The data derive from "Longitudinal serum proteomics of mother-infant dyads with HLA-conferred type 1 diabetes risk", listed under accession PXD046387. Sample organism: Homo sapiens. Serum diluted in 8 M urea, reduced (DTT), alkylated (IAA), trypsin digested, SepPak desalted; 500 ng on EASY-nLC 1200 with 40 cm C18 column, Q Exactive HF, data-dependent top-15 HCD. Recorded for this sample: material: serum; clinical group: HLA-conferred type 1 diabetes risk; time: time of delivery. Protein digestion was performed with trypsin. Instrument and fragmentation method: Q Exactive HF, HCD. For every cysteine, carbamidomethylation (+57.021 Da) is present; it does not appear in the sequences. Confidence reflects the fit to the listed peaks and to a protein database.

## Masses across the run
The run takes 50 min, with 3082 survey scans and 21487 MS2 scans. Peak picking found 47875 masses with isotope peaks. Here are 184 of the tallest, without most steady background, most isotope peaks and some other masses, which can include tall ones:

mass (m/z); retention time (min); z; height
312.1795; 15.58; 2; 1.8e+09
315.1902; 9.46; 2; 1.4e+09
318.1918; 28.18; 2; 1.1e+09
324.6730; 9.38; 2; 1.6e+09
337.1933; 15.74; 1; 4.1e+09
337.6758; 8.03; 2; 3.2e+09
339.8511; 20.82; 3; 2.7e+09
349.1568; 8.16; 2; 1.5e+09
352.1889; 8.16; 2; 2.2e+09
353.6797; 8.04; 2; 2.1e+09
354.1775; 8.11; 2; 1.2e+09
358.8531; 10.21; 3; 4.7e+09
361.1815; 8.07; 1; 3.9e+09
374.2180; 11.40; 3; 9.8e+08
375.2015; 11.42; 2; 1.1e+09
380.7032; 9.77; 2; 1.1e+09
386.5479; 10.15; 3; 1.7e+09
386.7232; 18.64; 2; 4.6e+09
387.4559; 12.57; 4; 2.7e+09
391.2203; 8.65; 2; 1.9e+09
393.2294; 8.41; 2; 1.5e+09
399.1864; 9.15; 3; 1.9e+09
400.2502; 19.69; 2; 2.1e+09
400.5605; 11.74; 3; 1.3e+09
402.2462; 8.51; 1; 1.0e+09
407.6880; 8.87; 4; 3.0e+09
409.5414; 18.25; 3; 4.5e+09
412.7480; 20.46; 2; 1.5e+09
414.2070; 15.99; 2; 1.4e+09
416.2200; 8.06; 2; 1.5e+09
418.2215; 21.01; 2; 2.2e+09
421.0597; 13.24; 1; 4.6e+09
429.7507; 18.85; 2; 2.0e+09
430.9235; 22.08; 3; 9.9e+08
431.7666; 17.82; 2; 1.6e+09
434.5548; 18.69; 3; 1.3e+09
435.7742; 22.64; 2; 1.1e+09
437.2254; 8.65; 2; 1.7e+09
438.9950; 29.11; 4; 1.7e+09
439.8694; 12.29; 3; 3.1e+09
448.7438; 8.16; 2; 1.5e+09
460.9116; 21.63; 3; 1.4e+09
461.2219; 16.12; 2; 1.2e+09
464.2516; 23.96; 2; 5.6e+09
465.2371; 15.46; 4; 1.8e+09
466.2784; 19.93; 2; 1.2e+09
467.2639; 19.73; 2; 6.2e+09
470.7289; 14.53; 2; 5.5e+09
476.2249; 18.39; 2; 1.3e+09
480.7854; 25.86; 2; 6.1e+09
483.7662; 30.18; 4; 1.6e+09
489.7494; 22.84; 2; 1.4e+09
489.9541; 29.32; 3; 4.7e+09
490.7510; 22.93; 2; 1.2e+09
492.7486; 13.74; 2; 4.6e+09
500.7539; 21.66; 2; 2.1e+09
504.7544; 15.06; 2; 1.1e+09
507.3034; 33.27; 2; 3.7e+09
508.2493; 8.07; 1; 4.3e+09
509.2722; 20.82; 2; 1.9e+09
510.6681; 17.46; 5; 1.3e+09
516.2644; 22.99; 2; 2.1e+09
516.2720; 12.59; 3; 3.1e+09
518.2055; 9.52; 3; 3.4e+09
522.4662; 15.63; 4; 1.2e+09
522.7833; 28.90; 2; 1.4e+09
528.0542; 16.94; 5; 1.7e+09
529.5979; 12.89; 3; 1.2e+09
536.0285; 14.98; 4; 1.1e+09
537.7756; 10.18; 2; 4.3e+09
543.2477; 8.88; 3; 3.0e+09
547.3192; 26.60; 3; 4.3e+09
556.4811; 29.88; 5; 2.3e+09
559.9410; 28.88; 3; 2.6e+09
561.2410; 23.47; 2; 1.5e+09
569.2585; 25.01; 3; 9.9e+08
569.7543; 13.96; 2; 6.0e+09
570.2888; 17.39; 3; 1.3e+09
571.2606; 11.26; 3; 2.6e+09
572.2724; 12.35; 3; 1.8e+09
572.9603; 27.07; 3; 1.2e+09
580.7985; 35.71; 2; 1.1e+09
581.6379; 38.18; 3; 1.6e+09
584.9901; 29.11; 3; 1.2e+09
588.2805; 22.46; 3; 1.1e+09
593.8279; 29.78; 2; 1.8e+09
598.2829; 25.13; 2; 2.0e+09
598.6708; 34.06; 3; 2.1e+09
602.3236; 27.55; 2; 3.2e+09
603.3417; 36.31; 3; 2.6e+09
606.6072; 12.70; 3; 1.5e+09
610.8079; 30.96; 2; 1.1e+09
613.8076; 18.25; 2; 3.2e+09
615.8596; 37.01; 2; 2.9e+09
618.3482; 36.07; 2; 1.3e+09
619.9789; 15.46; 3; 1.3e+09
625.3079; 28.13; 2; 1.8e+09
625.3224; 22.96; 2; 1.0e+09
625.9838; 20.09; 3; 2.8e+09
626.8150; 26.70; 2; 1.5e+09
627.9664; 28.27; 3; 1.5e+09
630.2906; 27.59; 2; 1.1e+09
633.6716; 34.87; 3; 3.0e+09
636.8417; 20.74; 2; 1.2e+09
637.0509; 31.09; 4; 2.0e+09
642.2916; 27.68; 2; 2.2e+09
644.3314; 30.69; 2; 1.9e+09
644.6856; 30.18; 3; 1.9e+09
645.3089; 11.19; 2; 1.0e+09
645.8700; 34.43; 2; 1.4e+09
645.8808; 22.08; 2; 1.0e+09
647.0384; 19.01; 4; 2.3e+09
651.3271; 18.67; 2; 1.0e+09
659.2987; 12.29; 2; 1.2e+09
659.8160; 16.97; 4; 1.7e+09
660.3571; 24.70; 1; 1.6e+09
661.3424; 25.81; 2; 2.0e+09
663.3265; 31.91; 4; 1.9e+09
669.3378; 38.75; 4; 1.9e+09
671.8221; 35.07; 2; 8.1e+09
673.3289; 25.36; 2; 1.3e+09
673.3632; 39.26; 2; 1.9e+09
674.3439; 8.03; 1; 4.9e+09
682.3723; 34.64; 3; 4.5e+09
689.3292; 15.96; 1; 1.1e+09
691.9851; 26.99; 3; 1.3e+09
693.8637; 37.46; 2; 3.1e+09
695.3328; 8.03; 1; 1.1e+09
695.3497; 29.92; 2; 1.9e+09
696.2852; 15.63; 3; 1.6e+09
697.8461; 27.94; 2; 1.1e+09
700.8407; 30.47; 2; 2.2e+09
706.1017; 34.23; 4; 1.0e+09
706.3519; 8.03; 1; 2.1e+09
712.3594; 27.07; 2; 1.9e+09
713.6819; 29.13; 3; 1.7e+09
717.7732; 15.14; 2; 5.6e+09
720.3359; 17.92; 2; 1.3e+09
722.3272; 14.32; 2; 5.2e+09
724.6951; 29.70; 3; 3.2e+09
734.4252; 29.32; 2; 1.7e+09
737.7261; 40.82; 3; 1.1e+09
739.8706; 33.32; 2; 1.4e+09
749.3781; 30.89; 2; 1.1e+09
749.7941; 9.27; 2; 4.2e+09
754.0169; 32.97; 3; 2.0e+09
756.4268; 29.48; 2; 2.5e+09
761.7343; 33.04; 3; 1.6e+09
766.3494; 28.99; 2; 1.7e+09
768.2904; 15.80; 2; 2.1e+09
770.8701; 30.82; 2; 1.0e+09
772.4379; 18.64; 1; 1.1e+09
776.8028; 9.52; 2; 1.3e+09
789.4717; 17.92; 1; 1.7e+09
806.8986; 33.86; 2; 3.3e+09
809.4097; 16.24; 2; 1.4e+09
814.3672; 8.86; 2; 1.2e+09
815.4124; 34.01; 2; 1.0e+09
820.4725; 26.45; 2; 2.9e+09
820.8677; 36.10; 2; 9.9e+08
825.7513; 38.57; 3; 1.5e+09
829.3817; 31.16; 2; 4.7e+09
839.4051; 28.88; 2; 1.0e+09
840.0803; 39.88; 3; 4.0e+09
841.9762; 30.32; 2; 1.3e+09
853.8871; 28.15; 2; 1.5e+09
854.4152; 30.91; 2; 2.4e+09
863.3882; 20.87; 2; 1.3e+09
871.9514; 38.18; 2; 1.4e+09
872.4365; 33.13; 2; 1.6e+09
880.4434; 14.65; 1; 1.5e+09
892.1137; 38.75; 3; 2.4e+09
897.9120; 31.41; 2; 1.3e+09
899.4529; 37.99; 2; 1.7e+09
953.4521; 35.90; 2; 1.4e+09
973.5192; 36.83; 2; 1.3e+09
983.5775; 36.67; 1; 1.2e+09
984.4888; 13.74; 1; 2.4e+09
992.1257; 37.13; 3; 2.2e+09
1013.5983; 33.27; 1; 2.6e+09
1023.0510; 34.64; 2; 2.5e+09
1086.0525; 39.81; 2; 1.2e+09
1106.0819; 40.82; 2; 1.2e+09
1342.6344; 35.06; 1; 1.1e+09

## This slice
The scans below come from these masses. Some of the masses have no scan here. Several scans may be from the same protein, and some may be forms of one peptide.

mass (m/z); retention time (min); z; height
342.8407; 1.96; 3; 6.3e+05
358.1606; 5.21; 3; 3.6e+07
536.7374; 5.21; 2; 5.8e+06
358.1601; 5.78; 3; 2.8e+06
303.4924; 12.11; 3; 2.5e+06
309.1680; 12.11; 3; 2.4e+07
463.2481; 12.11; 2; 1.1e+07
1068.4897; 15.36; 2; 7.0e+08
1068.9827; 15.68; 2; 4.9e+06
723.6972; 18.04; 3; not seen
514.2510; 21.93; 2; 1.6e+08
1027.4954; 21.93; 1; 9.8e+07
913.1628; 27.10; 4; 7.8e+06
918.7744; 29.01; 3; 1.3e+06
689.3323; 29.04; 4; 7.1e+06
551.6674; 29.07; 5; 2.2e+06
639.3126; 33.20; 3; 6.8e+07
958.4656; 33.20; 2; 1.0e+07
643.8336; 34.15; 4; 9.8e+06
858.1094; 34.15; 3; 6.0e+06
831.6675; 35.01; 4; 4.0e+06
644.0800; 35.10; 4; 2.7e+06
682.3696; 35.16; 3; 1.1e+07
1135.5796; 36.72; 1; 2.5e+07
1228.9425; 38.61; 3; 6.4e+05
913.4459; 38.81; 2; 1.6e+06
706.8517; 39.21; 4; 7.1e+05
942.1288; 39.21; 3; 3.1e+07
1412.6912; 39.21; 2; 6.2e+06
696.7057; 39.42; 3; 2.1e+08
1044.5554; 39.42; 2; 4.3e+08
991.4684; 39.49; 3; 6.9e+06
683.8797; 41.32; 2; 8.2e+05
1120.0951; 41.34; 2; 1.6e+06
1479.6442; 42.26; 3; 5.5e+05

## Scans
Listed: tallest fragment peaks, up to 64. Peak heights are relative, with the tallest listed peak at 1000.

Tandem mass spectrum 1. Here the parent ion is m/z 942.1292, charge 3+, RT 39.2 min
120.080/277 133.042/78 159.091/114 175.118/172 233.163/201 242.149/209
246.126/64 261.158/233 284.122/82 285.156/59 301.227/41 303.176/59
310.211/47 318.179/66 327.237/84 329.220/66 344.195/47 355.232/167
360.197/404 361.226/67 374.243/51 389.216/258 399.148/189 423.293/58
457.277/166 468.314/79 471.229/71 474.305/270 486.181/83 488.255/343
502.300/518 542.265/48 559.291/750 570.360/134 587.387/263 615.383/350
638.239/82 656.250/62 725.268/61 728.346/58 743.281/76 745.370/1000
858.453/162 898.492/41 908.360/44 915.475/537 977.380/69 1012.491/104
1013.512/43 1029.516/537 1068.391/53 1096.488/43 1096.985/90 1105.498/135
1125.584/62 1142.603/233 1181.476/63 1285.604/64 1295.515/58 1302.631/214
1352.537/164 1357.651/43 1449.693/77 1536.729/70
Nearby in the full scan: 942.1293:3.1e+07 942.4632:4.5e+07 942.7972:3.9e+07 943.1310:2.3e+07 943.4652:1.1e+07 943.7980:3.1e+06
Peak identities: 175.118: y1 +R, 303.176: y2 +Q, 360.197: y3 +G, 488.255: y4 +Q, 559.291: y5 +A, 745.370: y6 +W, 858.453: y7 +L, 915.475: y8 +G, 1029.516: y9 +N, 1142.603: y10 +L, 1302.631: y11 +C, 1449.693: y12 +F, 1536.729: y13 +S, 1105.498: y20++, 261.158: b2 +LF, 374.243: b3 +L, 502.300: b5 +GA, 615.383: b6 +L, 898.492: b9 +PGE, 471.229: y4-NH3, 542.265: y5-NH3, 728.346: y6-NH3, 1012.491: y9-NH3, 1285.604: y11-NH3, 1096.488: y20-H2O++, 1096.985: y20-NH3++, 1357.651: b14-H2O, 233.163: a2, 474.305: a5, 587.387: a6, 242.149: int. LGA, 284.122: int. PGE, 285.156: int. LNG, 318.179: int. FLG, 355.232: int. LGAL, 389.216: int. FLGA, 399.148: int. PGED, 486.181: int. PGEDS, 120.080: immonium F, 133.042: immonium C(cam), 159.091: immonium W
Best hit: LFLGALPGEDSSTSFCLNGLWAQGQR (very strong, 99%)

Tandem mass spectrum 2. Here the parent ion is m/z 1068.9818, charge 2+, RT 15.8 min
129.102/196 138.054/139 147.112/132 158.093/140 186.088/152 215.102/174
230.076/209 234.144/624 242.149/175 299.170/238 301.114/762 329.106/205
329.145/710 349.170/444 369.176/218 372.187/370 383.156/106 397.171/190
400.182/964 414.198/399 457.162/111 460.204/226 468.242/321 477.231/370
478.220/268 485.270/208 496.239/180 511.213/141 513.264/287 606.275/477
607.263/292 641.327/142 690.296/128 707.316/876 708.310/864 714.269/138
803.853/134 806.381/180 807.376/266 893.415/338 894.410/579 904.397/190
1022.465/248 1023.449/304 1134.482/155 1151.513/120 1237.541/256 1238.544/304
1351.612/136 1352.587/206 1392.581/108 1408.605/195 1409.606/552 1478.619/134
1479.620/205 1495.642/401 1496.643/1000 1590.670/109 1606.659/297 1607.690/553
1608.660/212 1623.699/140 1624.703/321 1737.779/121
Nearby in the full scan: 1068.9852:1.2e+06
Peak identities: 147.112: y1 +K, 234.144: y2 +S, 349.170: y3 +D, 478.220: y4 +Q(deam), 607.263: y5 +E, 708.310: y6 +T, 807.376: y7 +V, 894.410: y8 +S, 1023.449: y9 +E, 1151.513: y10 +Q, 1238.544: y11 +S, 1352.587: y12 +N, 1409.606: y13 +G, 1496.643: y14 +S, 1624.703: y15 +Q, 1737.779: y16 +L, 215.102: b2 +VD, 329.145: b3 +N, 400.182: b4 +A, 513.264: b5 +L, 641.327: b6 +Q, 129.102: y1-H2O, 460.204: y4-H2O, 690.296: y6-H2O, 1134.482: y10-NH3, 1392.581: y13-NH3, 1478.619: y14-H2O, 1479.620: y14-NH3, 1606.659: y15-H2O, 1607.690: y15-NH3, 803.853: y15-H2O++, 383.156: b4-NH3, 496.239: b5-NH3, 372.187: a4, 485.270: a5, 158.093: int. NA-CO, 186.088: int. NA, 230.076: int. DN, 242.149: int. LQ, 299.170: int. NAL, 301.114: int. DNA, 414.198: int. DNAL
Best hit: VDNALQSGNSQESVTEQ(deam)DSK (moderate, 75%); alternatively something unlisted (very weak, 25%)

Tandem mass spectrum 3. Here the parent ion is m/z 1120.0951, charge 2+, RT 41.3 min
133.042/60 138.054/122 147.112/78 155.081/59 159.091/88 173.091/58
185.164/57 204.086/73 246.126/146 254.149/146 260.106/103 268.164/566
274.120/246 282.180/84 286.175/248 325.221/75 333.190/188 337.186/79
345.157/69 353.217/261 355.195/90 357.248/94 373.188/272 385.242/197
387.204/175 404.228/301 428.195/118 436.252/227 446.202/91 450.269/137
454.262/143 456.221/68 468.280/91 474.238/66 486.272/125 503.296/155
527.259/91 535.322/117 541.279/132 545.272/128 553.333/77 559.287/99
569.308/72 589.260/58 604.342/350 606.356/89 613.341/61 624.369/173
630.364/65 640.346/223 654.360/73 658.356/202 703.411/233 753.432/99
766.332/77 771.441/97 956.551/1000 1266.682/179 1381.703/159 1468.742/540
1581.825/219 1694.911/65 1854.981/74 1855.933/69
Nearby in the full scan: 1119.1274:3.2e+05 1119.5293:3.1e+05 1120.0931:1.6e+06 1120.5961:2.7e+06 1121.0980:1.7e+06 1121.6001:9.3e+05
Peak identities: 147.112: y1 +K, 333.190: y2 +W, 404.228: y3 +A, 503.296: y4 +V, 173.091: b2 +AT, 286.175: b3 +L, 385.242: b4 +V, 545.272: b5 +C, 658.356: b6 +L, 771.441: b7 +I, 387.204: y3-NH3, 486.272: y4-NH3, 155.081: b2-H2O, 268.164: b3-H2O, 527.259: b5-H2O, 640.346: b6-H2O, 753.432: b7-H2O, 357.248: a4, 630.364: a6, 373.188: int. LVC, 474.238: int. TLVC, 133.042: immonium C(cam), 159.091: immonium W
Best hit: ATLVCLISDFYPGAVKVAWK isolated at M+1 (strong, 90%)

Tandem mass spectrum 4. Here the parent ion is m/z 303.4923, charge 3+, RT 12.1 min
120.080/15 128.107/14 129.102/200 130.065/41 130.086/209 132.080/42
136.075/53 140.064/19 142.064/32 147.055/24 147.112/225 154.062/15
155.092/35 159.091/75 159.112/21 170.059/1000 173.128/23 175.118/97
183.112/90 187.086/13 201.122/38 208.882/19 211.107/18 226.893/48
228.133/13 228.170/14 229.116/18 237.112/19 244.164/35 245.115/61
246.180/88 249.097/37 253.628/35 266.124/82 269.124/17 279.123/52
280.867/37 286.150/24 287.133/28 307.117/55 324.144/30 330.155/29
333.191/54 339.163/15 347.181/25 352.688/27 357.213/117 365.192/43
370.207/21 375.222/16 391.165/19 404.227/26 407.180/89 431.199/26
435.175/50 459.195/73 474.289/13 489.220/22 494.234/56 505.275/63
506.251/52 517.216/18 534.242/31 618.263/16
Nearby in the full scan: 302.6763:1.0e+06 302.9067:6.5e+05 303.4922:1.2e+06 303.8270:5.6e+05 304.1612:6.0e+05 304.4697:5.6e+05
Peak identities: nothing assigned
Best hit: unknown

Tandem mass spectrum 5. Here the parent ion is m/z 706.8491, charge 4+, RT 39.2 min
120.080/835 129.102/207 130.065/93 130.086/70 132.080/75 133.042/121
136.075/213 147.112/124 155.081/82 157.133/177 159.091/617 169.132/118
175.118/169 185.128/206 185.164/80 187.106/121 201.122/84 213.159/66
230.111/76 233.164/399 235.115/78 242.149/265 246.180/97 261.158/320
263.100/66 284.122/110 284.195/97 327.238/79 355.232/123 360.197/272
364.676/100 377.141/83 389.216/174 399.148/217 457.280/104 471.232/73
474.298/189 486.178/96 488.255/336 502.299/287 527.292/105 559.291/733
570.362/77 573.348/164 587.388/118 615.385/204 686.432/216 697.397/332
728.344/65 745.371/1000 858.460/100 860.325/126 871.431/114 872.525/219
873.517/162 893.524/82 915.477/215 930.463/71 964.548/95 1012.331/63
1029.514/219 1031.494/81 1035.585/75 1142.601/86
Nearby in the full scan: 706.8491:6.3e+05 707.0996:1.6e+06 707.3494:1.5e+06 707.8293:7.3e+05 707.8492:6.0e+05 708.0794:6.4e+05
The same neutral mass as scan 1, at another charge and at about the same time. The peaks in common include that scan's y3, y4, y5, y6, y7, y8, y9 and y10.
Peak identities: 175.118: y1 +R, 360.197: y3 +GQ, 488.255: y4 +Q, 559.291: y5 +A, 745.371: y6 +W, 858.460: y7 +L, 915.477: y8 +G, 1029.514: y9 +N, 1142.601: y10 +L, 261.158: b2 +LF, 502.299: b5 +LGA, 615.385: b6 +L, 471.232: y4-NH3, 728.344: y6-NH3, 364.676: y6-NH3++, 233.164: a2, 587.388: a6, 155.081: int. PG, 157.133: int. AL-CO, 185.128: int. AL, 242.149: int. LGA, 284.122: int. PGE, 355.232: int. LGAL, 389.216: int. FLGA, 399.148: int. PGED, 486.178: int. PGEDS, 120.080: immonium F, 133.042: immonium C(cam), 159.091: immonium W
Best hit: LFLGALPGEDSSTSFCLNGLWAQGQR (strong, 90%)

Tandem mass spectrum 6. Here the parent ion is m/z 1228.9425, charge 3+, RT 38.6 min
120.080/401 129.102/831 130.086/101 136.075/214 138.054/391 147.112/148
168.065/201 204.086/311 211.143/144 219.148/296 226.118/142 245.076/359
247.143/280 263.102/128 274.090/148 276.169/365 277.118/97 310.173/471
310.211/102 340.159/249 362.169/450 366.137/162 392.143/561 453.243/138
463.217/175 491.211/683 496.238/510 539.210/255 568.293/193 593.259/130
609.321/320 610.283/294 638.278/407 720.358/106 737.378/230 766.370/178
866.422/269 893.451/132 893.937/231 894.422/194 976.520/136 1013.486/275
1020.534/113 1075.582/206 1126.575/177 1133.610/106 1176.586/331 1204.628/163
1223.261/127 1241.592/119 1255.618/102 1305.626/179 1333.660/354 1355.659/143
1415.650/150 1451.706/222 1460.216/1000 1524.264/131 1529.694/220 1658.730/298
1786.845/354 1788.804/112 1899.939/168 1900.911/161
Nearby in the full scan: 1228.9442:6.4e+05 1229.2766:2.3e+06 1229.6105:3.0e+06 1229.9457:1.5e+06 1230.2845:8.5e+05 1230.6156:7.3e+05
Peak identities: 147.112: y1 +K, 310.173: y2 +Y, 496.238: y4 +GE, 609.321: y5 +L, 737.378: y6 +Q, 866.422: y7 +E, 1013.486: y8 +F, 1126.575: y9 +L, 1255.618: y10 +E, 1415.650: y11 +C, 1529.694: y12 +N, 1658.730: y13 +Q(deam), 1786.845: y14 +K, 1176.586: y19++, 1305.626: y21++ +EE, 1460.216: y24++ +PLV, 1524.264: y25++ +K, 247.143: b2 +VF, 362.169: b3 +D, 491.211: b4 +E, 638.278: b5 +F, 766.370: b6 +K, 976.520: b8 +PL, 1075.582: b9 +V, 1204.628: b10 +E, 1333.660: b11 +E, 893.451: b15++, 129.102: y1-H2O, 130.086: y1-NH3, 720.358: y6-NH3, 1451.706: y24-NH3++, 219.148: a2, 463.217: a4, 610.283: a5, 1223.261: precursor-NH3+++, 211.143: int. PL, 226.118: int. PQ, 245.076: int. DE, 263.102: int. FD, 276.169: int. FK, 277.118: int. EF, 310.211: int. PLV, 340.159: int. PQN, 392.143: int. FDE, 453.243: int. PQNL, 539.210: int. FDEF, 568.293: int. PLVEE, 120.080: immonium F, 136.075: immonium Y
Best hit: VFDEFKPLVEEPQNLIKQ(deam)NCELFEQLGEYK (strong, 85%); alternatively VFDEFKPLVEEPQNLIKQN(deam)CELFEQLGEYK (very weak, 10%)
Too few site-determining ions to place the modification firmly.

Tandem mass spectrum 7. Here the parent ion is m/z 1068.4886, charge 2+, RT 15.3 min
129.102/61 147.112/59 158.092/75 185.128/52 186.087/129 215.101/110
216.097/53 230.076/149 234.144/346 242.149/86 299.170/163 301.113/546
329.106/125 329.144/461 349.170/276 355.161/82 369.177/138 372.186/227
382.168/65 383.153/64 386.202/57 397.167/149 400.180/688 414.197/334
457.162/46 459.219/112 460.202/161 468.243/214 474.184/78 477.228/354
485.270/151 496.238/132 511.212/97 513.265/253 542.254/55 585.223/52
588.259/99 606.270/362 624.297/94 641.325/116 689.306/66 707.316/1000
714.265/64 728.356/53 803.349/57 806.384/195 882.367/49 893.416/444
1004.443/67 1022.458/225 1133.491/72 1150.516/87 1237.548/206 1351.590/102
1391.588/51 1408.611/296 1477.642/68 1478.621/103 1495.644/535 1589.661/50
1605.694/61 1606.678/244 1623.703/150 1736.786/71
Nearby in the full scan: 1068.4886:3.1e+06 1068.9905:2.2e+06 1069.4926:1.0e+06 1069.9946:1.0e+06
Peak identities: 147.112: y1 +K, 234.144: y2 +S, 349.170: y3 +D, 477.228: y4 +Q, 606.270: y5 +E, 707.316: y6 +T, 806.384: y7 +V, 893.416: y8 +S, 1022.458: y9 +E, 1150.516: y10 +Q, 1237.548: y11 +S, 1351.590: y12 +N, 1408.611: y13 +G, 1495.644: y14 +S, 1623.703: y15 +Q, 1736.786: y16 +L, 215.101: b2 +VD, 329.144: b3 +N, 400.180: b4 +A, 513.265: b5 +L, 641.325: b6 +Q, 728.356: b7 +S, 129.102: y1-H2O, 459.219: y4-H2O, 460.202: y4-NH3, 588.259: y5-H2O, 689.306: y6-H2O, 1004.443: y9-H2O, 1133.491: y10-NH3, 1391.588: y13-NH3, 1477.642: y14-H2O, 1478.621: y14-NH3, 1605.694: y15-H2O, 1606.678: y15-NH3, 803.349: y15-H2O++, 382.168: b4-H2O, 383.153: b4-NH3, 496.238: b5-NH3, 624.297: b6-NH3, 372.186: a4, 485.270: a5, 158.092: int. NA-CO, 185.128: int. AL, 186.087: int. NA, 216.097: int. QS, 230.076: int. DN, 242.149: int. LQ, 299.170: int. NAL, 301.113: int. DNA, 386.202: int. LQSG, 414.197: int. DNAL, 474.184: int. TEQD
Best hit: VDNALQSGNSQESVTEQDSK (very strong, 99%)

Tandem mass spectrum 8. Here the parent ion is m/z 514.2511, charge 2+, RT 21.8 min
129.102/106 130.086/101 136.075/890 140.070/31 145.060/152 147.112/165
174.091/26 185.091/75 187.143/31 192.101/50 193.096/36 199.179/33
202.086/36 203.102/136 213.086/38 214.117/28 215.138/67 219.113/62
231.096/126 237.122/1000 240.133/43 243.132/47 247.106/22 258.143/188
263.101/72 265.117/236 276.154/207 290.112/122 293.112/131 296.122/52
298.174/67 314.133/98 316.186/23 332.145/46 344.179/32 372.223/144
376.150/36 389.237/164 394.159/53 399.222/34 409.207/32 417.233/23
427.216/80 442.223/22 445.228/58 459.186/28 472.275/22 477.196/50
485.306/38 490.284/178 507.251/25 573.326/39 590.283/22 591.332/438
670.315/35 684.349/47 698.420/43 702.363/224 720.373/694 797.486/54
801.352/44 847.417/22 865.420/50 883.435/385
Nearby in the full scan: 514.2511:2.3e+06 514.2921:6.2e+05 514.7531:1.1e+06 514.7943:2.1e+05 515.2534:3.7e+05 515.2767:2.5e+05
Peak identities: 147.112: y1 +K, 276.154: y2 +E, 389.237: y3 +L, 490.284: y4 +T, 591.332: y5 +T, 720.373: y6 +E, 883.435: y7 +Y, 442.223: y7++, 145.060: b1 +(carb)-T, 129.102: y1-H2O, 130.086: y1-NH3, 258.143: y2-H2O, 472.275: y4-H2O, 573.326: y5-H2O, 702.363: y6-H2O, 865.420: y7-H2O, 290.112: b2-H2O, 185.091: int. TT-H2O, 187.143: int. TL-CO, 203.102: int. TT, 213.086: int. ET-H2O, 215.138: int. TL, 231.096: int. ET, 243.132: int. LE, 265.117: int. YE-CO, 293.112: int. YE, 298.174: int. TTL-H2O, 314.133: int. ETT-H2O, 316.186: int. TTL, 332.145: int. ETT, 344.179: int. TLE, 376.150: int. YET-H2O, 394.159: int. YET, 445.228: int. ETTL, 136.075: immonium Y
Best hit: (carb)-TYETTLEK (strong, 90%)

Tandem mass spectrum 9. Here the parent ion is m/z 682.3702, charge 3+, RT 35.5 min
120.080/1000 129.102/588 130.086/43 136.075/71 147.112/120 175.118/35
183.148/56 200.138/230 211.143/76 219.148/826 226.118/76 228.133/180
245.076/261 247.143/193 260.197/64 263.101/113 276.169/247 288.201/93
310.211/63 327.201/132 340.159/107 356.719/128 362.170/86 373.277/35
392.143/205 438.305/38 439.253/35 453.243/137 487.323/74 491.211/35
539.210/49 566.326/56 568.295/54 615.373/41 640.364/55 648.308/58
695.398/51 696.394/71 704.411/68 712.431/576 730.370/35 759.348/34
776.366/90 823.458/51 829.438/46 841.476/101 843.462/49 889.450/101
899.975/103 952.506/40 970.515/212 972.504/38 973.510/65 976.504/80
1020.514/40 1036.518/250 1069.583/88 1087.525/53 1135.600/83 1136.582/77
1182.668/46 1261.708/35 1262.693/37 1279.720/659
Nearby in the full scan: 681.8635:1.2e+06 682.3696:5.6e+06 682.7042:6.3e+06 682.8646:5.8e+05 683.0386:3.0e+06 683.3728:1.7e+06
Relative to scan 6, this peptide measures about 1639.72 Da lighter. Recurring here: that scan's b2, b3, b4, b8 and y1. Shifted by that mass, divided by the ion's charge: scan 6's y19++ to 356.719 (y6++ here), y24++ to 640.364 (y11++ here), y25++ to 704.411 (y12++ here).
Peak identities: 147.112: y1 +K, 260.197: y2 +I, 373.277: y3 +L, 487.323: y4 +N, 615.373: y5 +Q, 712.431: y6 +P, 356.719: y6++, 841.476: y7 +E, 970.515: y8 +E, 1069.583: y9 +V, 1182.668: y10 +L, 1279.720: y11 +P, 640.364: y11++, 704.411: y12++ +K, 899.975: y15++ +DEF, 973.510: y16++ +F, 247.143: b2 +VF, 362.170: b3 +D, 491.211: b4 +E, 976.504: b8, 129.102: y1-H2O, 130.086: y1-NH3, 695.398: y6-NH3, 823.458: y7-H2O, 952.506: y8-H2O, 1261.708: y11-H2O, 1262.693: y11-NH3, 219.148: a2, 183.148: int. PL-CO, 200.138: int. NL-CO, 211.143: int. PL, 226.118: int. PQ, 228.133: int. NL, 245.076: int. DE, 263.101: int. FD, 276.169: int. FK, 310.211: int. PLV, 340.159: int. PQN, 392.143: int. FDE, 438.305: int. KPLV, 439.253: int. PLVE, 453.243: int. PQNL, 539.210: int. FDEF, 566.326: int. PQNLI, 568.295: int. PLVEE, 120.080: immonium F
Best hit: VFDEFKPLVEEPQNLIK (very strong, 99%)

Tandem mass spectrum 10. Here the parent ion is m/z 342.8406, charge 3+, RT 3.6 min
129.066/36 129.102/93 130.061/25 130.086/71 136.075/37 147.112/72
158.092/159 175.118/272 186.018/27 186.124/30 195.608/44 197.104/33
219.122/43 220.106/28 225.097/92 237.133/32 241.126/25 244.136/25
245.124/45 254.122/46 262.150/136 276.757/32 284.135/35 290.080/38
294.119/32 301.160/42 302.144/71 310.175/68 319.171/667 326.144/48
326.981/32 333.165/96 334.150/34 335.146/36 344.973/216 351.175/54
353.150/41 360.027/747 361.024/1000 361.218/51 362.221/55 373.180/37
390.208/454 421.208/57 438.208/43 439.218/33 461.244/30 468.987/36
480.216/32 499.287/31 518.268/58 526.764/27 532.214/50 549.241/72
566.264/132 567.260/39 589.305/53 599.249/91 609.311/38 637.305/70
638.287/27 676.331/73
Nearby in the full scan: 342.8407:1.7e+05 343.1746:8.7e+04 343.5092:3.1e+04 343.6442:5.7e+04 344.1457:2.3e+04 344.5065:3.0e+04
Peak identities: 175.118: y1 +R, 262.150: y2 +S, 319.171: y3 +G, 390.208: y4 +A, 195.608: y4++, 461.244: y5 +A, 518.268: y6 +G, 589.305: y7 +A, 676.331: y8 +S, 351.175: b3 +NVH, 438.208: b4 +S, 566.264: b6 +AG, 637.305: b7 +A, 158.092: y1-NH3, 244.136: y2-H2O, 245.124: y2-NH3, 301.160: y3-H2O, 302.144: y3-NH3, 373.180: y4-NH3, 333.165: b3-H2O, 334.150: b3-NH3, 549.241: b6-NH3, 186.124: a2, 609.311: a7, 129.066: int. AG, 197.104: int. HS-CO, 225.097: int. HS, 237.133: int. VH
Best hit: NVHSAGAAGSR (very strong, 99%)

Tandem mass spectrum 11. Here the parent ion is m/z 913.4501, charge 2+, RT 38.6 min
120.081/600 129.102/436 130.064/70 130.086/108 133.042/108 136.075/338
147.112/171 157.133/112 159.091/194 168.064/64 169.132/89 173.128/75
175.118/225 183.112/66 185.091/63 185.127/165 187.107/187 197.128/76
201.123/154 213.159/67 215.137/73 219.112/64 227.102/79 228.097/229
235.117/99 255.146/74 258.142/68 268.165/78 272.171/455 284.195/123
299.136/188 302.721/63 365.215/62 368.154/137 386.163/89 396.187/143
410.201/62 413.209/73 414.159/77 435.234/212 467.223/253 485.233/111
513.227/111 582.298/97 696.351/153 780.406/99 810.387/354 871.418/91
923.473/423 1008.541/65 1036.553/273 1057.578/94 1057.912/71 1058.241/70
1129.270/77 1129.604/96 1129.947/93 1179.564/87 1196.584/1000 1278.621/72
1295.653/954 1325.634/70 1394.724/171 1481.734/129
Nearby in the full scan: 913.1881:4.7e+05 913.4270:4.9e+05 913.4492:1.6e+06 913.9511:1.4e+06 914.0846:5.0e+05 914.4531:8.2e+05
Peak identities: 175.118: y1 +R, 272.171: y2 +P, 435.234: y3 +Y, 582.298: y4 +F, 696.351: y5 +N, 810.387: y6 +N, 923.473: y7 +L, 1036.553: y8 +L, 1196.584: y9 +C, 1295.653: y10 +V, 1394.724: y11 +V, 255.146: y2-NH3, 1179.564: y9-NH3, 1278.621: y10-NH3, 228.097: b3-H2O, 299.136: b4-H2O, 414.159: b5-H2O, 513.227: b6-H2O, 120.081: immonium F, 133.042: immonium C(cam), 136.075: immonium Y
Best hit: SGTAS(fo)VVCLLNNFYPR (strong, 90%)

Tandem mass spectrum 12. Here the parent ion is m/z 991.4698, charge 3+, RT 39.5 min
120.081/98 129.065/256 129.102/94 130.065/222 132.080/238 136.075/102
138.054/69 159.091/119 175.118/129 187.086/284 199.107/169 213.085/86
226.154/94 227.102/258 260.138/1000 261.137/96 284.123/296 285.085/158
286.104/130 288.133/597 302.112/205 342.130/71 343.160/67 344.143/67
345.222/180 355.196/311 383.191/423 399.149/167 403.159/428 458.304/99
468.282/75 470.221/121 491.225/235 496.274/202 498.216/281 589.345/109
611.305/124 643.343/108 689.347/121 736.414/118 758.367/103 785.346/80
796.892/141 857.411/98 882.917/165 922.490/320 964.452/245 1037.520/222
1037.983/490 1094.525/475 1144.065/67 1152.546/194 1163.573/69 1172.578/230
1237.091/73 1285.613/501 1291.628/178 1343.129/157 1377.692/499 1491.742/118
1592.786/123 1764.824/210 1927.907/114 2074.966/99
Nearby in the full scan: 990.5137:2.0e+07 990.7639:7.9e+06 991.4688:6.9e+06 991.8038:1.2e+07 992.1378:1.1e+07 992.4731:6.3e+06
Peak identities: 175.118: y1 +R, 345.222: y3 +GL, 458.304: y4 +L, 589.345: y5 +M, 736.414: y6 +F, 922.490: y7 +W, 1037.520: y8 +D, 1152.546: y9 +D, 1377.692: y11 +PK, 689.347: y11++, 1491.742: y12 +N, 1592.786: y13 +T, 796.892: y13++, 1764.824: y15 +GD, 882.917: y15++, 1927.907: y16 +Y, 964.452: y16++, 2074.966: y17 +F, 1037.983: y17++, 1094.525: y18++ +I, 1144.065: y19++ +V, 1172.578: y20++ +G, 1237.091: y21++ +E, 1285.613: y22++ +P, 857.411: y22+++, 288.133: b2 +TW, 403.159: b3 +D, 785.346: b7, 1163.573: y20-H2O++, 260.138: a2, 199.107: int. PE-CO, 213.085: int. DP, 226.154: int. PK, 227.102: int. PE, 284.123: int. PEG, 302.112: int. WD, 342.130: int. DPE, 383.191: int. PEGV, 399.149: int. DPEG, 496.274: int. PEGVI, 643.343: int. PEGVIF, 120.081: immonium F, 136.075: immonium Y, 159.091: immonium W
Best hit: TWDPEGVIFYGDTNPKDDWFMLGLR (very strong, 99%)

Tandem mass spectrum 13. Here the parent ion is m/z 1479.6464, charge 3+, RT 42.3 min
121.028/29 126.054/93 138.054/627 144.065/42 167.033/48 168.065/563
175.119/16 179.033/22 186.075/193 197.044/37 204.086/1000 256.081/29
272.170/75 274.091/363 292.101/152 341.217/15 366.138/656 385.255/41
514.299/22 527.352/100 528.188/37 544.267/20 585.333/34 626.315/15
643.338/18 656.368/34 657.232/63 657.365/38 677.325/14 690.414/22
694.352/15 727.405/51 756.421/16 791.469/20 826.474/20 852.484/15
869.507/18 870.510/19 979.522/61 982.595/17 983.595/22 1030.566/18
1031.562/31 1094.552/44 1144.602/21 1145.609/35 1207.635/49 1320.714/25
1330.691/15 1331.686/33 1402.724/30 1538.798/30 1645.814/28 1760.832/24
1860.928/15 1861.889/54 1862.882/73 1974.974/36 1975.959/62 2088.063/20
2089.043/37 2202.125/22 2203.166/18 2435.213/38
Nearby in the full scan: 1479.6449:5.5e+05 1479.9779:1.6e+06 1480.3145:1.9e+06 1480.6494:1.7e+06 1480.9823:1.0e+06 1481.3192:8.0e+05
Peak identities: nothing assigned
Best hit: no confident match

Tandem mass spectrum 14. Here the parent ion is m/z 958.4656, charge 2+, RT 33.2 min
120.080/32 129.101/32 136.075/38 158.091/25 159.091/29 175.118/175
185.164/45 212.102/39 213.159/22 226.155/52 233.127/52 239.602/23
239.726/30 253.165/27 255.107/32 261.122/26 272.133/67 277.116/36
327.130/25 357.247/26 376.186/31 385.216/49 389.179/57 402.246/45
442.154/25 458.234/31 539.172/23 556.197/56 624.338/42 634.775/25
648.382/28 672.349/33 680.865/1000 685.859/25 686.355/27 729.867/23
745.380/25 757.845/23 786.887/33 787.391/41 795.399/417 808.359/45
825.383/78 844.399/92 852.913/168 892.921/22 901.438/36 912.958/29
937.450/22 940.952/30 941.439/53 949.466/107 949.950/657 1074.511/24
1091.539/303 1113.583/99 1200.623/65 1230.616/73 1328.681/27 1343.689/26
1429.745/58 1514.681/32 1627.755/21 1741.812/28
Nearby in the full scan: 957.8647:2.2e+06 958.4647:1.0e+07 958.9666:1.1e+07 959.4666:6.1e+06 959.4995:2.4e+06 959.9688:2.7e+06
Peak identities: 175.118: y1 +R, 402.246: y3 +LN, 648.382: y5 +FV, 1091.539: y8 +PWC, 680.865: y10++ +IR, 795.399: y12++ +ND, 852.913: y13++ +D, 901.438: y14++ +P, 212.102: b2 +NP, 327.130: b3 +D, 556.197: b5 +ND, 825.383: b7 +IR, 634.775: b10++ +PWC, 1514.681: b12 +FV, 757.845: b12++, 1627.755: b13 +L, 1741.812: b14 +N, 158.091: y1-NH3, 272.133: y2-NH3, 385.216: y3-NH3, 1074.511: y8-NH3, 1230.616: y9-NH3, 1343.689: y10-NH3, 672.349: y10-NH3++, 729.867: y11-NH3++, 786.887: y12-NH3++, 844.399: y13-NH3++, 892.921: y14-NH3++, 539.172: b5-NH3, 808.359: b7-NH3, 949.466: precursor-H2O++, 949.950: precursor-NH3++, 185.164: int. VL-CO, 213.159: int. VL, 442.154: int. PDND, 120.080: immonium F, 159.091: immonium W, 787.391: y12-NH3++ 13C
Best hit: NPDNDIRPWCFVLNR (very strong, 99%)

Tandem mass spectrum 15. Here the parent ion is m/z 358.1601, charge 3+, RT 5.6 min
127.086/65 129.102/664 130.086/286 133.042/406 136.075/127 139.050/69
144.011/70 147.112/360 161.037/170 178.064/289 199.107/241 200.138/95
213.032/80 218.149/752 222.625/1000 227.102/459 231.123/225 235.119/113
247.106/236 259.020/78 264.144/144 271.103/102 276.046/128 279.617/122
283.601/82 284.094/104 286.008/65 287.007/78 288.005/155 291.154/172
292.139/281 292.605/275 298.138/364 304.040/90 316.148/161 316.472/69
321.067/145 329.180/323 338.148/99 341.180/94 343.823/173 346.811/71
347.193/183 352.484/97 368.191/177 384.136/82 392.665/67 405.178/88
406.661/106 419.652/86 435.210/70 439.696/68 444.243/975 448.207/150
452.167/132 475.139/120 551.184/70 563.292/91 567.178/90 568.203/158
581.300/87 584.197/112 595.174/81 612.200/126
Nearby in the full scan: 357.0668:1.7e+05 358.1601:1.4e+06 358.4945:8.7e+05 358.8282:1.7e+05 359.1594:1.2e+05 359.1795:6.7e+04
Peak identities: 147.112: y1 +K, 218.149: y2 +A, 347.193: y3 +E, 444.243: y4 +P, 222.625: y4++, 581.300: y5 +H, 291.154: y5++, 321.067: b2 +CC, 129.102: y1-H2O, 130.086: y1-NH3, 200.138: y2-H2O, 329.180: y3-H2O, 563.292: y5-H2O, 368.191: y6-NH3++, 448.207: y7-NH3++, 475.139: b3-NH3, 612.200: b4-NH3, 419.652: b6-NH3++, 133.042: a1, 352.484: precursor-NH3+++, 199.107: int. PE-CO, 227.102: int. PE, 235.119: int. HP, 298.138: int. PEA
Best hit: CCK(carb)HPEAK (moderate, 65%); alternatively (carb)-CCKHPEAK (very weak, 25%)
Too few site-determining ions to place the modification firmly.

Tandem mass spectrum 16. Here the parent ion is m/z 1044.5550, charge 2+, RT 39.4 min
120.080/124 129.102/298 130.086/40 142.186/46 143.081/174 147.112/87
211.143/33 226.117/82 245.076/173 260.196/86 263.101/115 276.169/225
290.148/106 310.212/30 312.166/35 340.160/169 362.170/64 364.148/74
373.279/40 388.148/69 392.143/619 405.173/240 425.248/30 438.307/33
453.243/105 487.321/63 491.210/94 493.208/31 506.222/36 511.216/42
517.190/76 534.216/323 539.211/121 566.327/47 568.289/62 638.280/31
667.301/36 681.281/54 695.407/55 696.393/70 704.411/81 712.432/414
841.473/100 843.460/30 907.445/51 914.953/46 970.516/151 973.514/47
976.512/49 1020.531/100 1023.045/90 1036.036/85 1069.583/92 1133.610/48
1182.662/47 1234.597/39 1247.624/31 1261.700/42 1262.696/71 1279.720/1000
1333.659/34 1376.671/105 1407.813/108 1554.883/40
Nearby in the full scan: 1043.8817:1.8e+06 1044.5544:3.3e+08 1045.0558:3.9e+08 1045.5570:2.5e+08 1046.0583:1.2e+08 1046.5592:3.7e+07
Compared with scan 9, this peptide measures about 43.01 Da heavier. Recurring here: that scan's y6, y7, y8, y9, y10, y11, y12++ and y16++. Moved by the same mass: scan 9's b2 to 290.148, b3 to 405.173, b4 to 534.216.
Peak identities: 147.112: y1 +K, 260.196: y2 +I, 373.279: y3 +L, 487.321: y4 +N, 712.432: y6 +PQ, 841.473: y7 +E, 970.516: y8 +E, 1069.583: y9 +V, 1182.662: y10 +L, 1279.720: y11 +P, 1407.813: y12 +K, 704.411: y12++, 1554.883: y13 +F, 973.514: y16++ +FDE, 143.081: b1 +(carb)-V, 290.148: b2 +F, 405.173: b3 +D, 534.216: b4 +E, 681.281: b5 +F, 1247.624: b10, 1376.671: b11 +E, 914.953: b15++, 129.102: y1-H2O, 130.086: y1-NH3, 695.407: y6-NH3, 1261.700: y11-H2O, 1262.696: y11-NH3, 506.222: a4, 1036.036: precursor-NH3++, 211.143: int. PL, 226.117: int. PQ, 245.076: int. DE, 263.101: int. FD, 276.169: int. FK, 310.212: int. PLV, 340.160: int. PQN, 392.143: int. FDE, 438.307: int. KPLV, 453.243: int. PQNL, 539.211: int. FDEF, 566.327: int. PQNLI, 120.080: immonium F
Best hit: (carb)-VFDEFKPLVEEPQNLIK (strong, 90%)

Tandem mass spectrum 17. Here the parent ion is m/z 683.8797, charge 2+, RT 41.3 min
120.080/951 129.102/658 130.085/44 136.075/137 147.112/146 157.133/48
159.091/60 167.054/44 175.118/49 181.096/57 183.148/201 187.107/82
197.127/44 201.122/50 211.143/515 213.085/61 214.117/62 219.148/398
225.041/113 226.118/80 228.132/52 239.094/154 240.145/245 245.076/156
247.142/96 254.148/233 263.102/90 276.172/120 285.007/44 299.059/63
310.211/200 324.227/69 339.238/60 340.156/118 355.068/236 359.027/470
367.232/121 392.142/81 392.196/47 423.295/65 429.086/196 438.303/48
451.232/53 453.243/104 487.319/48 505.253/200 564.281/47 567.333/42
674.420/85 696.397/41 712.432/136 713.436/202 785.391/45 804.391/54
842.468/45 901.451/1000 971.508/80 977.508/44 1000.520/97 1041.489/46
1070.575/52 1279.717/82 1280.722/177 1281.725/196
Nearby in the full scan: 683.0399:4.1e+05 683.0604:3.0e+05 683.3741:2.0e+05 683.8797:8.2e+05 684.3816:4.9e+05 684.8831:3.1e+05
Peak identities: 175.118: y1 +R, 505.253: y4 +GCL, 901.451: y8, 451.232: y8++, 1000.520: y9 +V, 254.148: b2 +(carb)-LP, 367.232: b3 +L, 129.102: a1, 339.238: a3, 310.211: int. PLV
Best hit: (carb)-LPLVPALDGCLR (moderate, 80%); alternatively something unlisted (very weak, 20%)

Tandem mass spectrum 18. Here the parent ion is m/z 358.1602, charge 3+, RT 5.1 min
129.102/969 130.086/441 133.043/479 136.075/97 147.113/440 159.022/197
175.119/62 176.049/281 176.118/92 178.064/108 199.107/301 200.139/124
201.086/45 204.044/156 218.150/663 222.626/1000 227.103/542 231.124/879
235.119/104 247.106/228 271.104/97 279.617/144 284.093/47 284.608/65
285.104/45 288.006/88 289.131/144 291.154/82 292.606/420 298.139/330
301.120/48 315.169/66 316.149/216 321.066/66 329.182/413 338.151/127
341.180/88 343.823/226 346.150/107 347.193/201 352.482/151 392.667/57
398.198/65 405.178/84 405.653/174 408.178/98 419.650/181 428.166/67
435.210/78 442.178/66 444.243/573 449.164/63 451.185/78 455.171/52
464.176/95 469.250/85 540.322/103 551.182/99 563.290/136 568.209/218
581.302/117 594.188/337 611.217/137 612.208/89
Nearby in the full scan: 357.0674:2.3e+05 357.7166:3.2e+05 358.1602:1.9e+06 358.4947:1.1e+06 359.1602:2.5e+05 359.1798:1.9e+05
Peak identities: 147.113: y1 +K, 218.150: y2 +A, 347.193: y3 +E, 444.243: y4 +P, 222.626: y4++, 581.302: y5 +H, 291.154: y5++, 435.210: y7++ +CK, 204.044: b1 +(carb)-C, 428.166: b6++, 129.102: y1-H2O, 130.086: y1-NH3, 200.139: y2-H2O, 329.182: y3-H2O, 563.290: y5-H2O, 611.217: b4-H2O, 612.208: b4-NH3, 419.650: b6-NH3++, 455.171: b7-NH3++, 176.049: a1, 464.176: a3, 352.482: precursor-NH3+++, 298.139: int. PEA, 133.043: immonium C(cam)
Best hit: (carb)-CCKHPEAK (strong, 90%)

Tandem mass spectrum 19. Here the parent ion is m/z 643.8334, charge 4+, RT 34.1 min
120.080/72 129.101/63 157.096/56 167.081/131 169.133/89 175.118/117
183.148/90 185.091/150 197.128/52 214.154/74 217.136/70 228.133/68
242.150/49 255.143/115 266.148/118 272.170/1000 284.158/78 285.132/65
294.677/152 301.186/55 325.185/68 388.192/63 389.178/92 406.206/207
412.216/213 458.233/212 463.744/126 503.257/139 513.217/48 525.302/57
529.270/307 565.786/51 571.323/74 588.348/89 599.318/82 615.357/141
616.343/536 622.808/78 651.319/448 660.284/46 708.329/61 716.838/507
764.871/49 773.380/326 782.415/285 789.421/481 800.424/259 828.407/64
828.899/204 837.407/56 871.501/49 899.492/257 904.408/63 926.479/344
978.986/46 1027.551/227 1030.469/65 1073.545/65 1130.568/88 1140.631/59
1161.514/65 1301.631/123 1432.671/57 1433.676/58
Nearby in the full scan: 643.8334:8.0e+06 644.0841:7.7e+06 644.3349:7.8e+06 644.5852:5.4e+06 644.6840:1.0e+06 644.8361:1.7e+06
Peak identities: 175.118: y1 +R, 272.170: y2 +P, 458.233: y4 +GE, 529.270: y5 +A, 789.421: y7 +FL, 926.479: y8 +H, 463.744: y8++, 1073.545: y9 +F, 1130.568: y10 +G, 565.786: y10++, 622.808: y11++ +N, 1301.631: y12 +G, 651.319: y12++, 1432.671: y13 +M, 716.838: y13++, 773.380: y14++ +L, 837.407: y15++ +Q, 978.986: y18++ +PSV, 406.206: b3 +KYN, 503.257: b4 +P, 616.343: b5 +I, 800.424: b7 +PS, 899.492: b8 +V, 1027.551: b9 +Q, 1140.631: b10 +L, 255.143: y2-NH3, 708.329: y13-NH3++, 764.871: y14-NH3++, 828.407: y15-H2O++, 828.899: y15-NH3++, 388.192: b3-H2O, 389.178: b3-NH3, 599.318: b5-NH3, 782.415: b7-H2O, 588.348: a5, 871.501: a8, 157.096: int. PS-CO, 167.081: int. PS-H2O, 185.091: int. PS, 214.154: int. QL-CO, 228.133: int. VQ, 242.150: int. QL, 266.148: int. PSV-H2O, 284.158: int. PSV, 285.132: int. FH, 325.185: int. NPI, 412.216: int. PSVQ, 525.302: int. PSVQL, 120.080: immonium F, 1433.676: y13 13C
Best hit: KYNPIPSVQLMGNGFHFLAGEPR (very strong, 99%)

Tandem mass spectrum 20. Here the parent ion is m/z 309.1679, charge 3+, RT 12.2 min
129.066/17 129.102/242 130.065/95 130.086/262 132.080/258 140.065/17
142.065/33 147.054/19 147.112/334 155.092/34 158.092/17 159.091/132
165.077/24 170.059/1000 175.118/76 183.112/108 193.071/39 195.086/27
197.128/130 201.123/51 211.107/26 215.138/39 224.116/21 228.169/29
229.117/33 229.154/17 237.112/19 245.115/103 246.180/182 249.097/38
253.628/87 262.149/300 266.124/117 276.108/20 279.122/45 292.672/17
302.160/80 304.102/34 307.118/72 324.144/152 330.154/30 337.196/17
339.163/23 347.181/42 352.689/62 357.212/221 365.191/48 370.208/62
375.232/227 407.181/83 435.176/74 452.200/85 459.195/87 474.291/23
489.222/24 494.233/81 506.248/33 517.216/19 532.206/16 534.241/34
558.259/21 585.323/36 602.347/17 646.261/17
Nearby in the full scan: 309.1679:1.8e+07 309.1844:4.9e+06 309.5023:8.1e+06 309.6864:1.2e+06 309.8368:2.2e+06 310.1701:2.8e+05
Peak identities: 147.112: y1 +K, 246.180: y2 +V, 474.291: y4 +VE, 602.347: y5 +Q, 370.208: y6++ +H, 324.144: b2 +WH, 452.200: b3 +Q, 129.102: y1-H2O, 130.086: y1-NH3, 228.169: y2-H2O, 229.154: y2-NH3, 357.212: y3-H2O, 585.323: y5-NH3, 292.672: y5-H2O++, 435.176: b3-NH3, 534.241: b4-NH3, 365.191: int. HQV, 494.233: int. HQVE, 159.091: immonium W
Best hit: WHQVEVK (very strong, 99%)

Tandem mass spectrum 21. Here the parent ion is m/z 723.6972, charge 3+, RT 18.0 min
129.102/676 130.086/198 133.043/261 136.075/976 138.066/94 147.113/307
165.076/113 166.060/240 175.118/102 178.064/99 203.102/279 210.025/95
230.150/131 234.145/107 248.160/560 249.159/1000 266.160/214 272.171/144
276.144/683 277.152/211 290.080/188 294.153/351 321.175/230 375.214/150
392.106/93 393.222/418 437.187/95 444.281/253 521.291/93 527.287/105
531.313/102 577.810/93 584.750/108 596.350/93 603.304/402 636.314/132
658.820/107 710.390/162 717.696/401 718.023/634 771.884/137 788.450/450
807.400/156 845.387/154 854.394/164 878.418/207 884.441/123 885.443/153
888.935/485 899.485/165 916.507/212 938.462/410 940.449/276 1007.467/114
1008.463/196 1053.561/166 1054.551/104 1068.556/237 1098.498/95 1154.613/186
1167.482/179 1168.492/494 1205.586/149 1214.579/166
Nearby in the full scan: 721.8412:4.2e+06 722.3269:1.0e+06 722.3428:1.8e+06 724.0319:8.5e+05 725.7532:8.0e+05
Peak identities: 147.113: y1 +K, 248.160: y2 +T, 444.281: y4 +PV, 531.313: y5 +S, 266.160: y5++, 788.450: y8 +GLS, 916.507: y9 +Q, 1053.561: y10 +H, 527.287: y10++, 1154.613: y11 +T, 577.810: y11++, 771.884: y14++ +CEV, 807.400: y15++ +A, 888.935: y16++ +Y, 938.462: y17++ +V, 166.060: b1 +(fo)-H, 294.153: b2 +K, 393.222: b3 +V, 129.102: y1-H2O, 130.086: y1-NH3, 230.150: y2-H2O, 899.485: y9-NH3, 276.144: b2-H2O, 375.214: b3-H2O, 1098.498: b9-H2O, 854.394: b15-H2O++, 138.066: a1, 717.696: precursor-H2O+++, 718.023: precursor-NH3+++, 290.080: int. CE, 133.043: immonium C(cam), 136.075: immonium Y
Best hit: (fo)-HKVYACEVTHQGLSSPVTK (strong, 85%); alternatively HK(fo)VYACEVTHQGLSSPVTK (very weak, 5%)
Too few site-determining ions to place the modification firmly.

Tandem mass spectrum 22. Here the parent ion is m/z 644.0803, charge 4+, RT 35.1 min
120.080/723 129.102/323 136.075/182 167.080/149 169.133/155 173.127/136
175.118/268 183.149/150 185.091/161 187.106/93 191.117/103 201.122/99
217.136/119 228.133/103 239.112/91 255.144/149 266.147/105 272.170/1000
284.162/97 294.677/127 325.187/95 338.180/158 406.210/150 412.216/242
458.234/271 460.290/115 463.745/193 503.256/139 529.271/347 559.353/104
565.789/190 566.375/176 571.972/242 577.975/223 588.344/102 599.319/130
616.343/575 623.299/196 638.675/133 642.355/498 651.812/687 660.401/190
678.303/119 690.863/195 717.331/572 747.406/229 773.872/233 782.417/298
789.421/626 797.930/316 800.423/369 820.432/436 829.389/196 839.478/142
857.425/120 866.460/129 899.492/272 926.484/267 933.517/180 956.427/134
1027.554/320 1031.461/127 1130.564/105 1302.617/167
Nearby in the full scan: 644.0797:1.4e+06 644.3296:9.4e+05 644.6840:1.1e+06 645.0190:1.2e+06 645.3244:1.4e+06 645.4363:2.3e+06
Compared with scan 19, the neutral mass is about 0.99 Da heavier. Shared peaks include scan 19's y2, y4, y5, y7, y8, y8++, y10 and y10++. Moved by the same mass, divided by the ion's charge: scan 19's y11++ to 623.299, y12 to 1302.617, y12++ to 651.812, y13++ to 717.331, y14++ to 773.872.
Peak identities: 175.118: y1 +R, 272.170: y2 +P, 458.234: y4 +GE, 529.271: y5 +A, 642.355: y6 +L, 789.421: y7 +F, 926.484: y8 +H, 463.745: y8++, 1130.564: y10 +GF, 565.789: y10++, 623.299: y11++ +N(deam), 1302.617: y12 +G, 651.812: y12++, 717.331: y13++ +M, 773.872: y14++ +L, 406.210: b3 +KYN, 503.256: b4 +P, 616.343: b5 +I, 800.423: b7 +PS, 899.492: b8 +V, 1027.554: b9 +Q, 255.144: y2-NH3, 829.389: y15-NH3++, 599.319: b5-NH3, 782.417: b7-H2O, 588.344: a5, 167.080: int. PS-H2O, 185.091: int. PS, 187.106: int. SV, 228.133: int. VQ, 266.147: int. PSV-H2O, 284.162: int. PSV, 325.187: int. NPI, 412.216: int. PSVQ, 120.080: immonium F, 136.075: immonium Y
Best hit: KYNPIPSVQLMGN(deam)GFHFLAGEPR (very strong, 99%)

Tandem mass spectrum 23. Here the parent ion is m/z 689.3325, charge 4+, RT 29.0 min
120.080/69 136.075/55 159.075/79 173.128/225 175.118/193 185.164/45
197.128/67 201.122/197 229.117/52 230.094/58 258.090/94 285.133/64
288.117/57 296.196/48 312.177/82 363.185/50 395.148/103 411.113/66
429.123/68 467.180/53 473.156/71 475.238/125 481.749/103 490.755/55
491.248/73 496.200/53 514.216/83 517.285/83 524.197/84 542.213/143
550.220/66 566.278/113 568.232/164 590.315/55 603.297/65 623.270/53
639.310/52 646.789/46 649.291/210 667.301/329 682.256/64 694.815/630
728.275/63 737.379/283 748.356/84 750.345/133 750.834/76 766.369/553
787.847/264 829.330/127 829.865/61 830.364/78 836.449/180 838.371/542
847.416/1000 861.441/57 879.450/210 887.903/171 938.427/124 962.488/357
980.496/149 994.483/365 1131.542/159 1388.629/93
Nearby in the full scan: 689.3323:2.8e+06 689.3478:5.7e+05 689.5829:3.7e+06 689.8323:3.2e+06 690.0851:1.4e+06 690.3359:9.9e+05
Peak identities: 175.118: y1 +R, 312.177: y2 +H, 475.238: y3 +Y, 603.297: y4 +Q, 847.416: y6 +PF, 994.483: y7 +F, 1131.542: y8 +H, 566.278: y8++, 1388.629: y10 +PC, 694.815: y10++, 787.847: y12++ +GE, 838.371: y13++ +T, 887.903: y14++ +V, 938.427: y15++ +T, 568.232: b5, 667.301: b6 +V, 766.369: b7 +V, 879.450: b8 +L, 980.496: b9 +T, 490.755: b9++, 550.220: b5-H2O, 649.291: b6-H2O, 748.356: b7-H2O, 861.441: b8-H2O, 962.488: b9-H2O, 481.749: b9-H2O++, 639.310: a6, 159.075: int. TG, 173.128: int. TV-CO, 201.122: int. TV, 230.094: int. PC-CO, 258.090: int. PC, 285.133: int. HF, 288.117: int. TGE, 395.148: int. PCH, 542.213: int. PCHF, 120.080: immonium F, 136.075: immonium Y
Best hit: AEEHTVVLTVTGEPCHFPFQYHR (very strong, 99%)

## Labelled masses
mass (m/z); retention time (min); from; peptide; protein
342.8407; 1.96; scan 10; NVHSAGAAGSR; a variant or close relative of ITIH4
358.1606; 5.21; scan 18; (carb)-CCKHPEAK; ALB
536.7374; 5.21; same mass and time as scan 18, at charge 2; (carb)-CCKHPEAK; ALB
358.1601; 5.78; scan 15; CCK(carb)HPEAK (site uncertain); ALB
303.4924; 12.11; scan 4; unknown; -
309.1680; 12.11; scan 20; WHQVEVK; SHBG
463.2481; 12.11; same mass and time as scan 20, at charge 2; WHQVEVK; SHBG
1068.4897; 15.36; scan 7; VDNALQSGNSQESVTEQDSK; Immunoglobulin kappa light chain (P0DOX7) (or a close relative)
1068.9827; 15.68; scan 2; VDNALQSGNSQESVTEQ(deam)DSK (uncertain); Immunoglobulin kappa light chain (P0DOX7) (or a close relative), if the peptide is right
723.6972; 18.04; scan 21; (fo)-HKVYACEVTHQGLSSPVTK (site uncertain); Immunoglobulin kappa light chain (P0DOX7) (or a close relative)
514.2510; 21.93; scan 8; (carb)-TYETTLEK; ALB
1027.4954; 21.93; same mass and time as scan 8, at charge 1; (carb)-TYETTLEK; ALB
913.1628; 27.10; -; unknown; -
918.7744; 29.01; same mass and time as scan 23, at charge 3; AEEHTVVLTVTGEPCHFPFQYHR; F12
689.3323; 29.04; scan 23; AEEHTVVLTVTGEPCHFPFQYHR; F12
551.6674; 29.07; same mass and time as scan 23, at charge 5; AEEHTVVLTVTGEPCHFPFQYHR; F12
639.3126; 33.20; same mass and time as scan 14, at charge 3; NPDNDIRPWCFVLNR; F12
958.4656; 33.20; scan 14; NPDNDIRPWCFVLNR; F12
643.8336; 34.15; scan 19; KYNPIPSVQLMGNGFHFLAGEPR; C6
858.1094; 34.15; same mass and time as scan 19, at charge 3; KYNPIPSVQLMGNGFHFLAGEPR; C6
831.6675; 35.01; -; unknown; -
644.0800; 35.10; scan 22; KYNPIPSVQLMGN(deam)GFHFLAGEPR; C6
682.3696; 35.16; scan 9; VFDEFKPLVEEPQNLIK; ALB
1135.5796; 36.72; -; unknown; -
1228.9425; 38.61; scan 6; VFDEFKPLVEEPQNLIKQ(deam)NCELFEQLGEYK (site uncertain); ALB
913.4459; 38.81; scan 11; SGTAS(fo)VVCLLNNFYPR; Immunoglobulin kappa light chain (P0DOX7) (or a close relative)
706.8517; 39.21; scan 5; LFLGALPGEDSSTSFCLNGLWAQGQR; SHBG
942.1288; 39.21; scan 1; LFLGALPGEDSSTSFCLNGLWAQGQR; SHBG
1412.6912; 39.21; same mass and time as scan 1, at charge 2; LFLGALPGEDSSTSFCLNGLWAQGQR; SHBG
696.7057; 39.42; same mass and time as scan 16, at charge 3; (carb)-VFDEFKPLVEEPQNLIK; ALB
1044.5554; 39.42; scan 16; (carb)-VFDEFKPLVEEPQNLIK; ALB
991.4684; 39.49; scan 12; TWDPEGVIFYGDTNPKDDWFMLGLR; SHBG
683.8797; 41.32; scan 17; (carb)-LPLVPALDGCLR (uncertain); SHBG, if the peptide is right
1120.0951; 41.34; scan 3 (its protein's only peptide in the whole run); ATLVCLISDFYPGAVKVAWK isolated at M+1; IGLC6 (rests on one peptide)
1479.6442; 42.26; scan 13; unknown; -

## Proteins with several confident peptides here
- Scans 1, 5, 12 and 20: 3 peptides of Sex hormone-binding globulin (SHBG, P04278). These scans cover residues 77-101, 129-135 and 347-372 of its 402 residues. Scan 17 may belong here too.
- Scans 6, 8, 9, 15, 16 and 18: 4 peptides of Albumin (ALB, P02768). These scans cover residues 376-383, 397-426 and 461-468 of its 609 residues.
- Scans 7, 11 and 21: 3 peptides of Immunoglobulin kappa light chain (P0DOX7). These scans cover residues 127-142, 150-169 and 189-207 of its 214 residues. Each could also come from a close relative. Scan 2 may belong here too.
- Scans 14 and 23: 2 peptides of Coagulation factor XII (F12, P00748). These scans cover residues 33-55 and 268-282 of its 615 residues.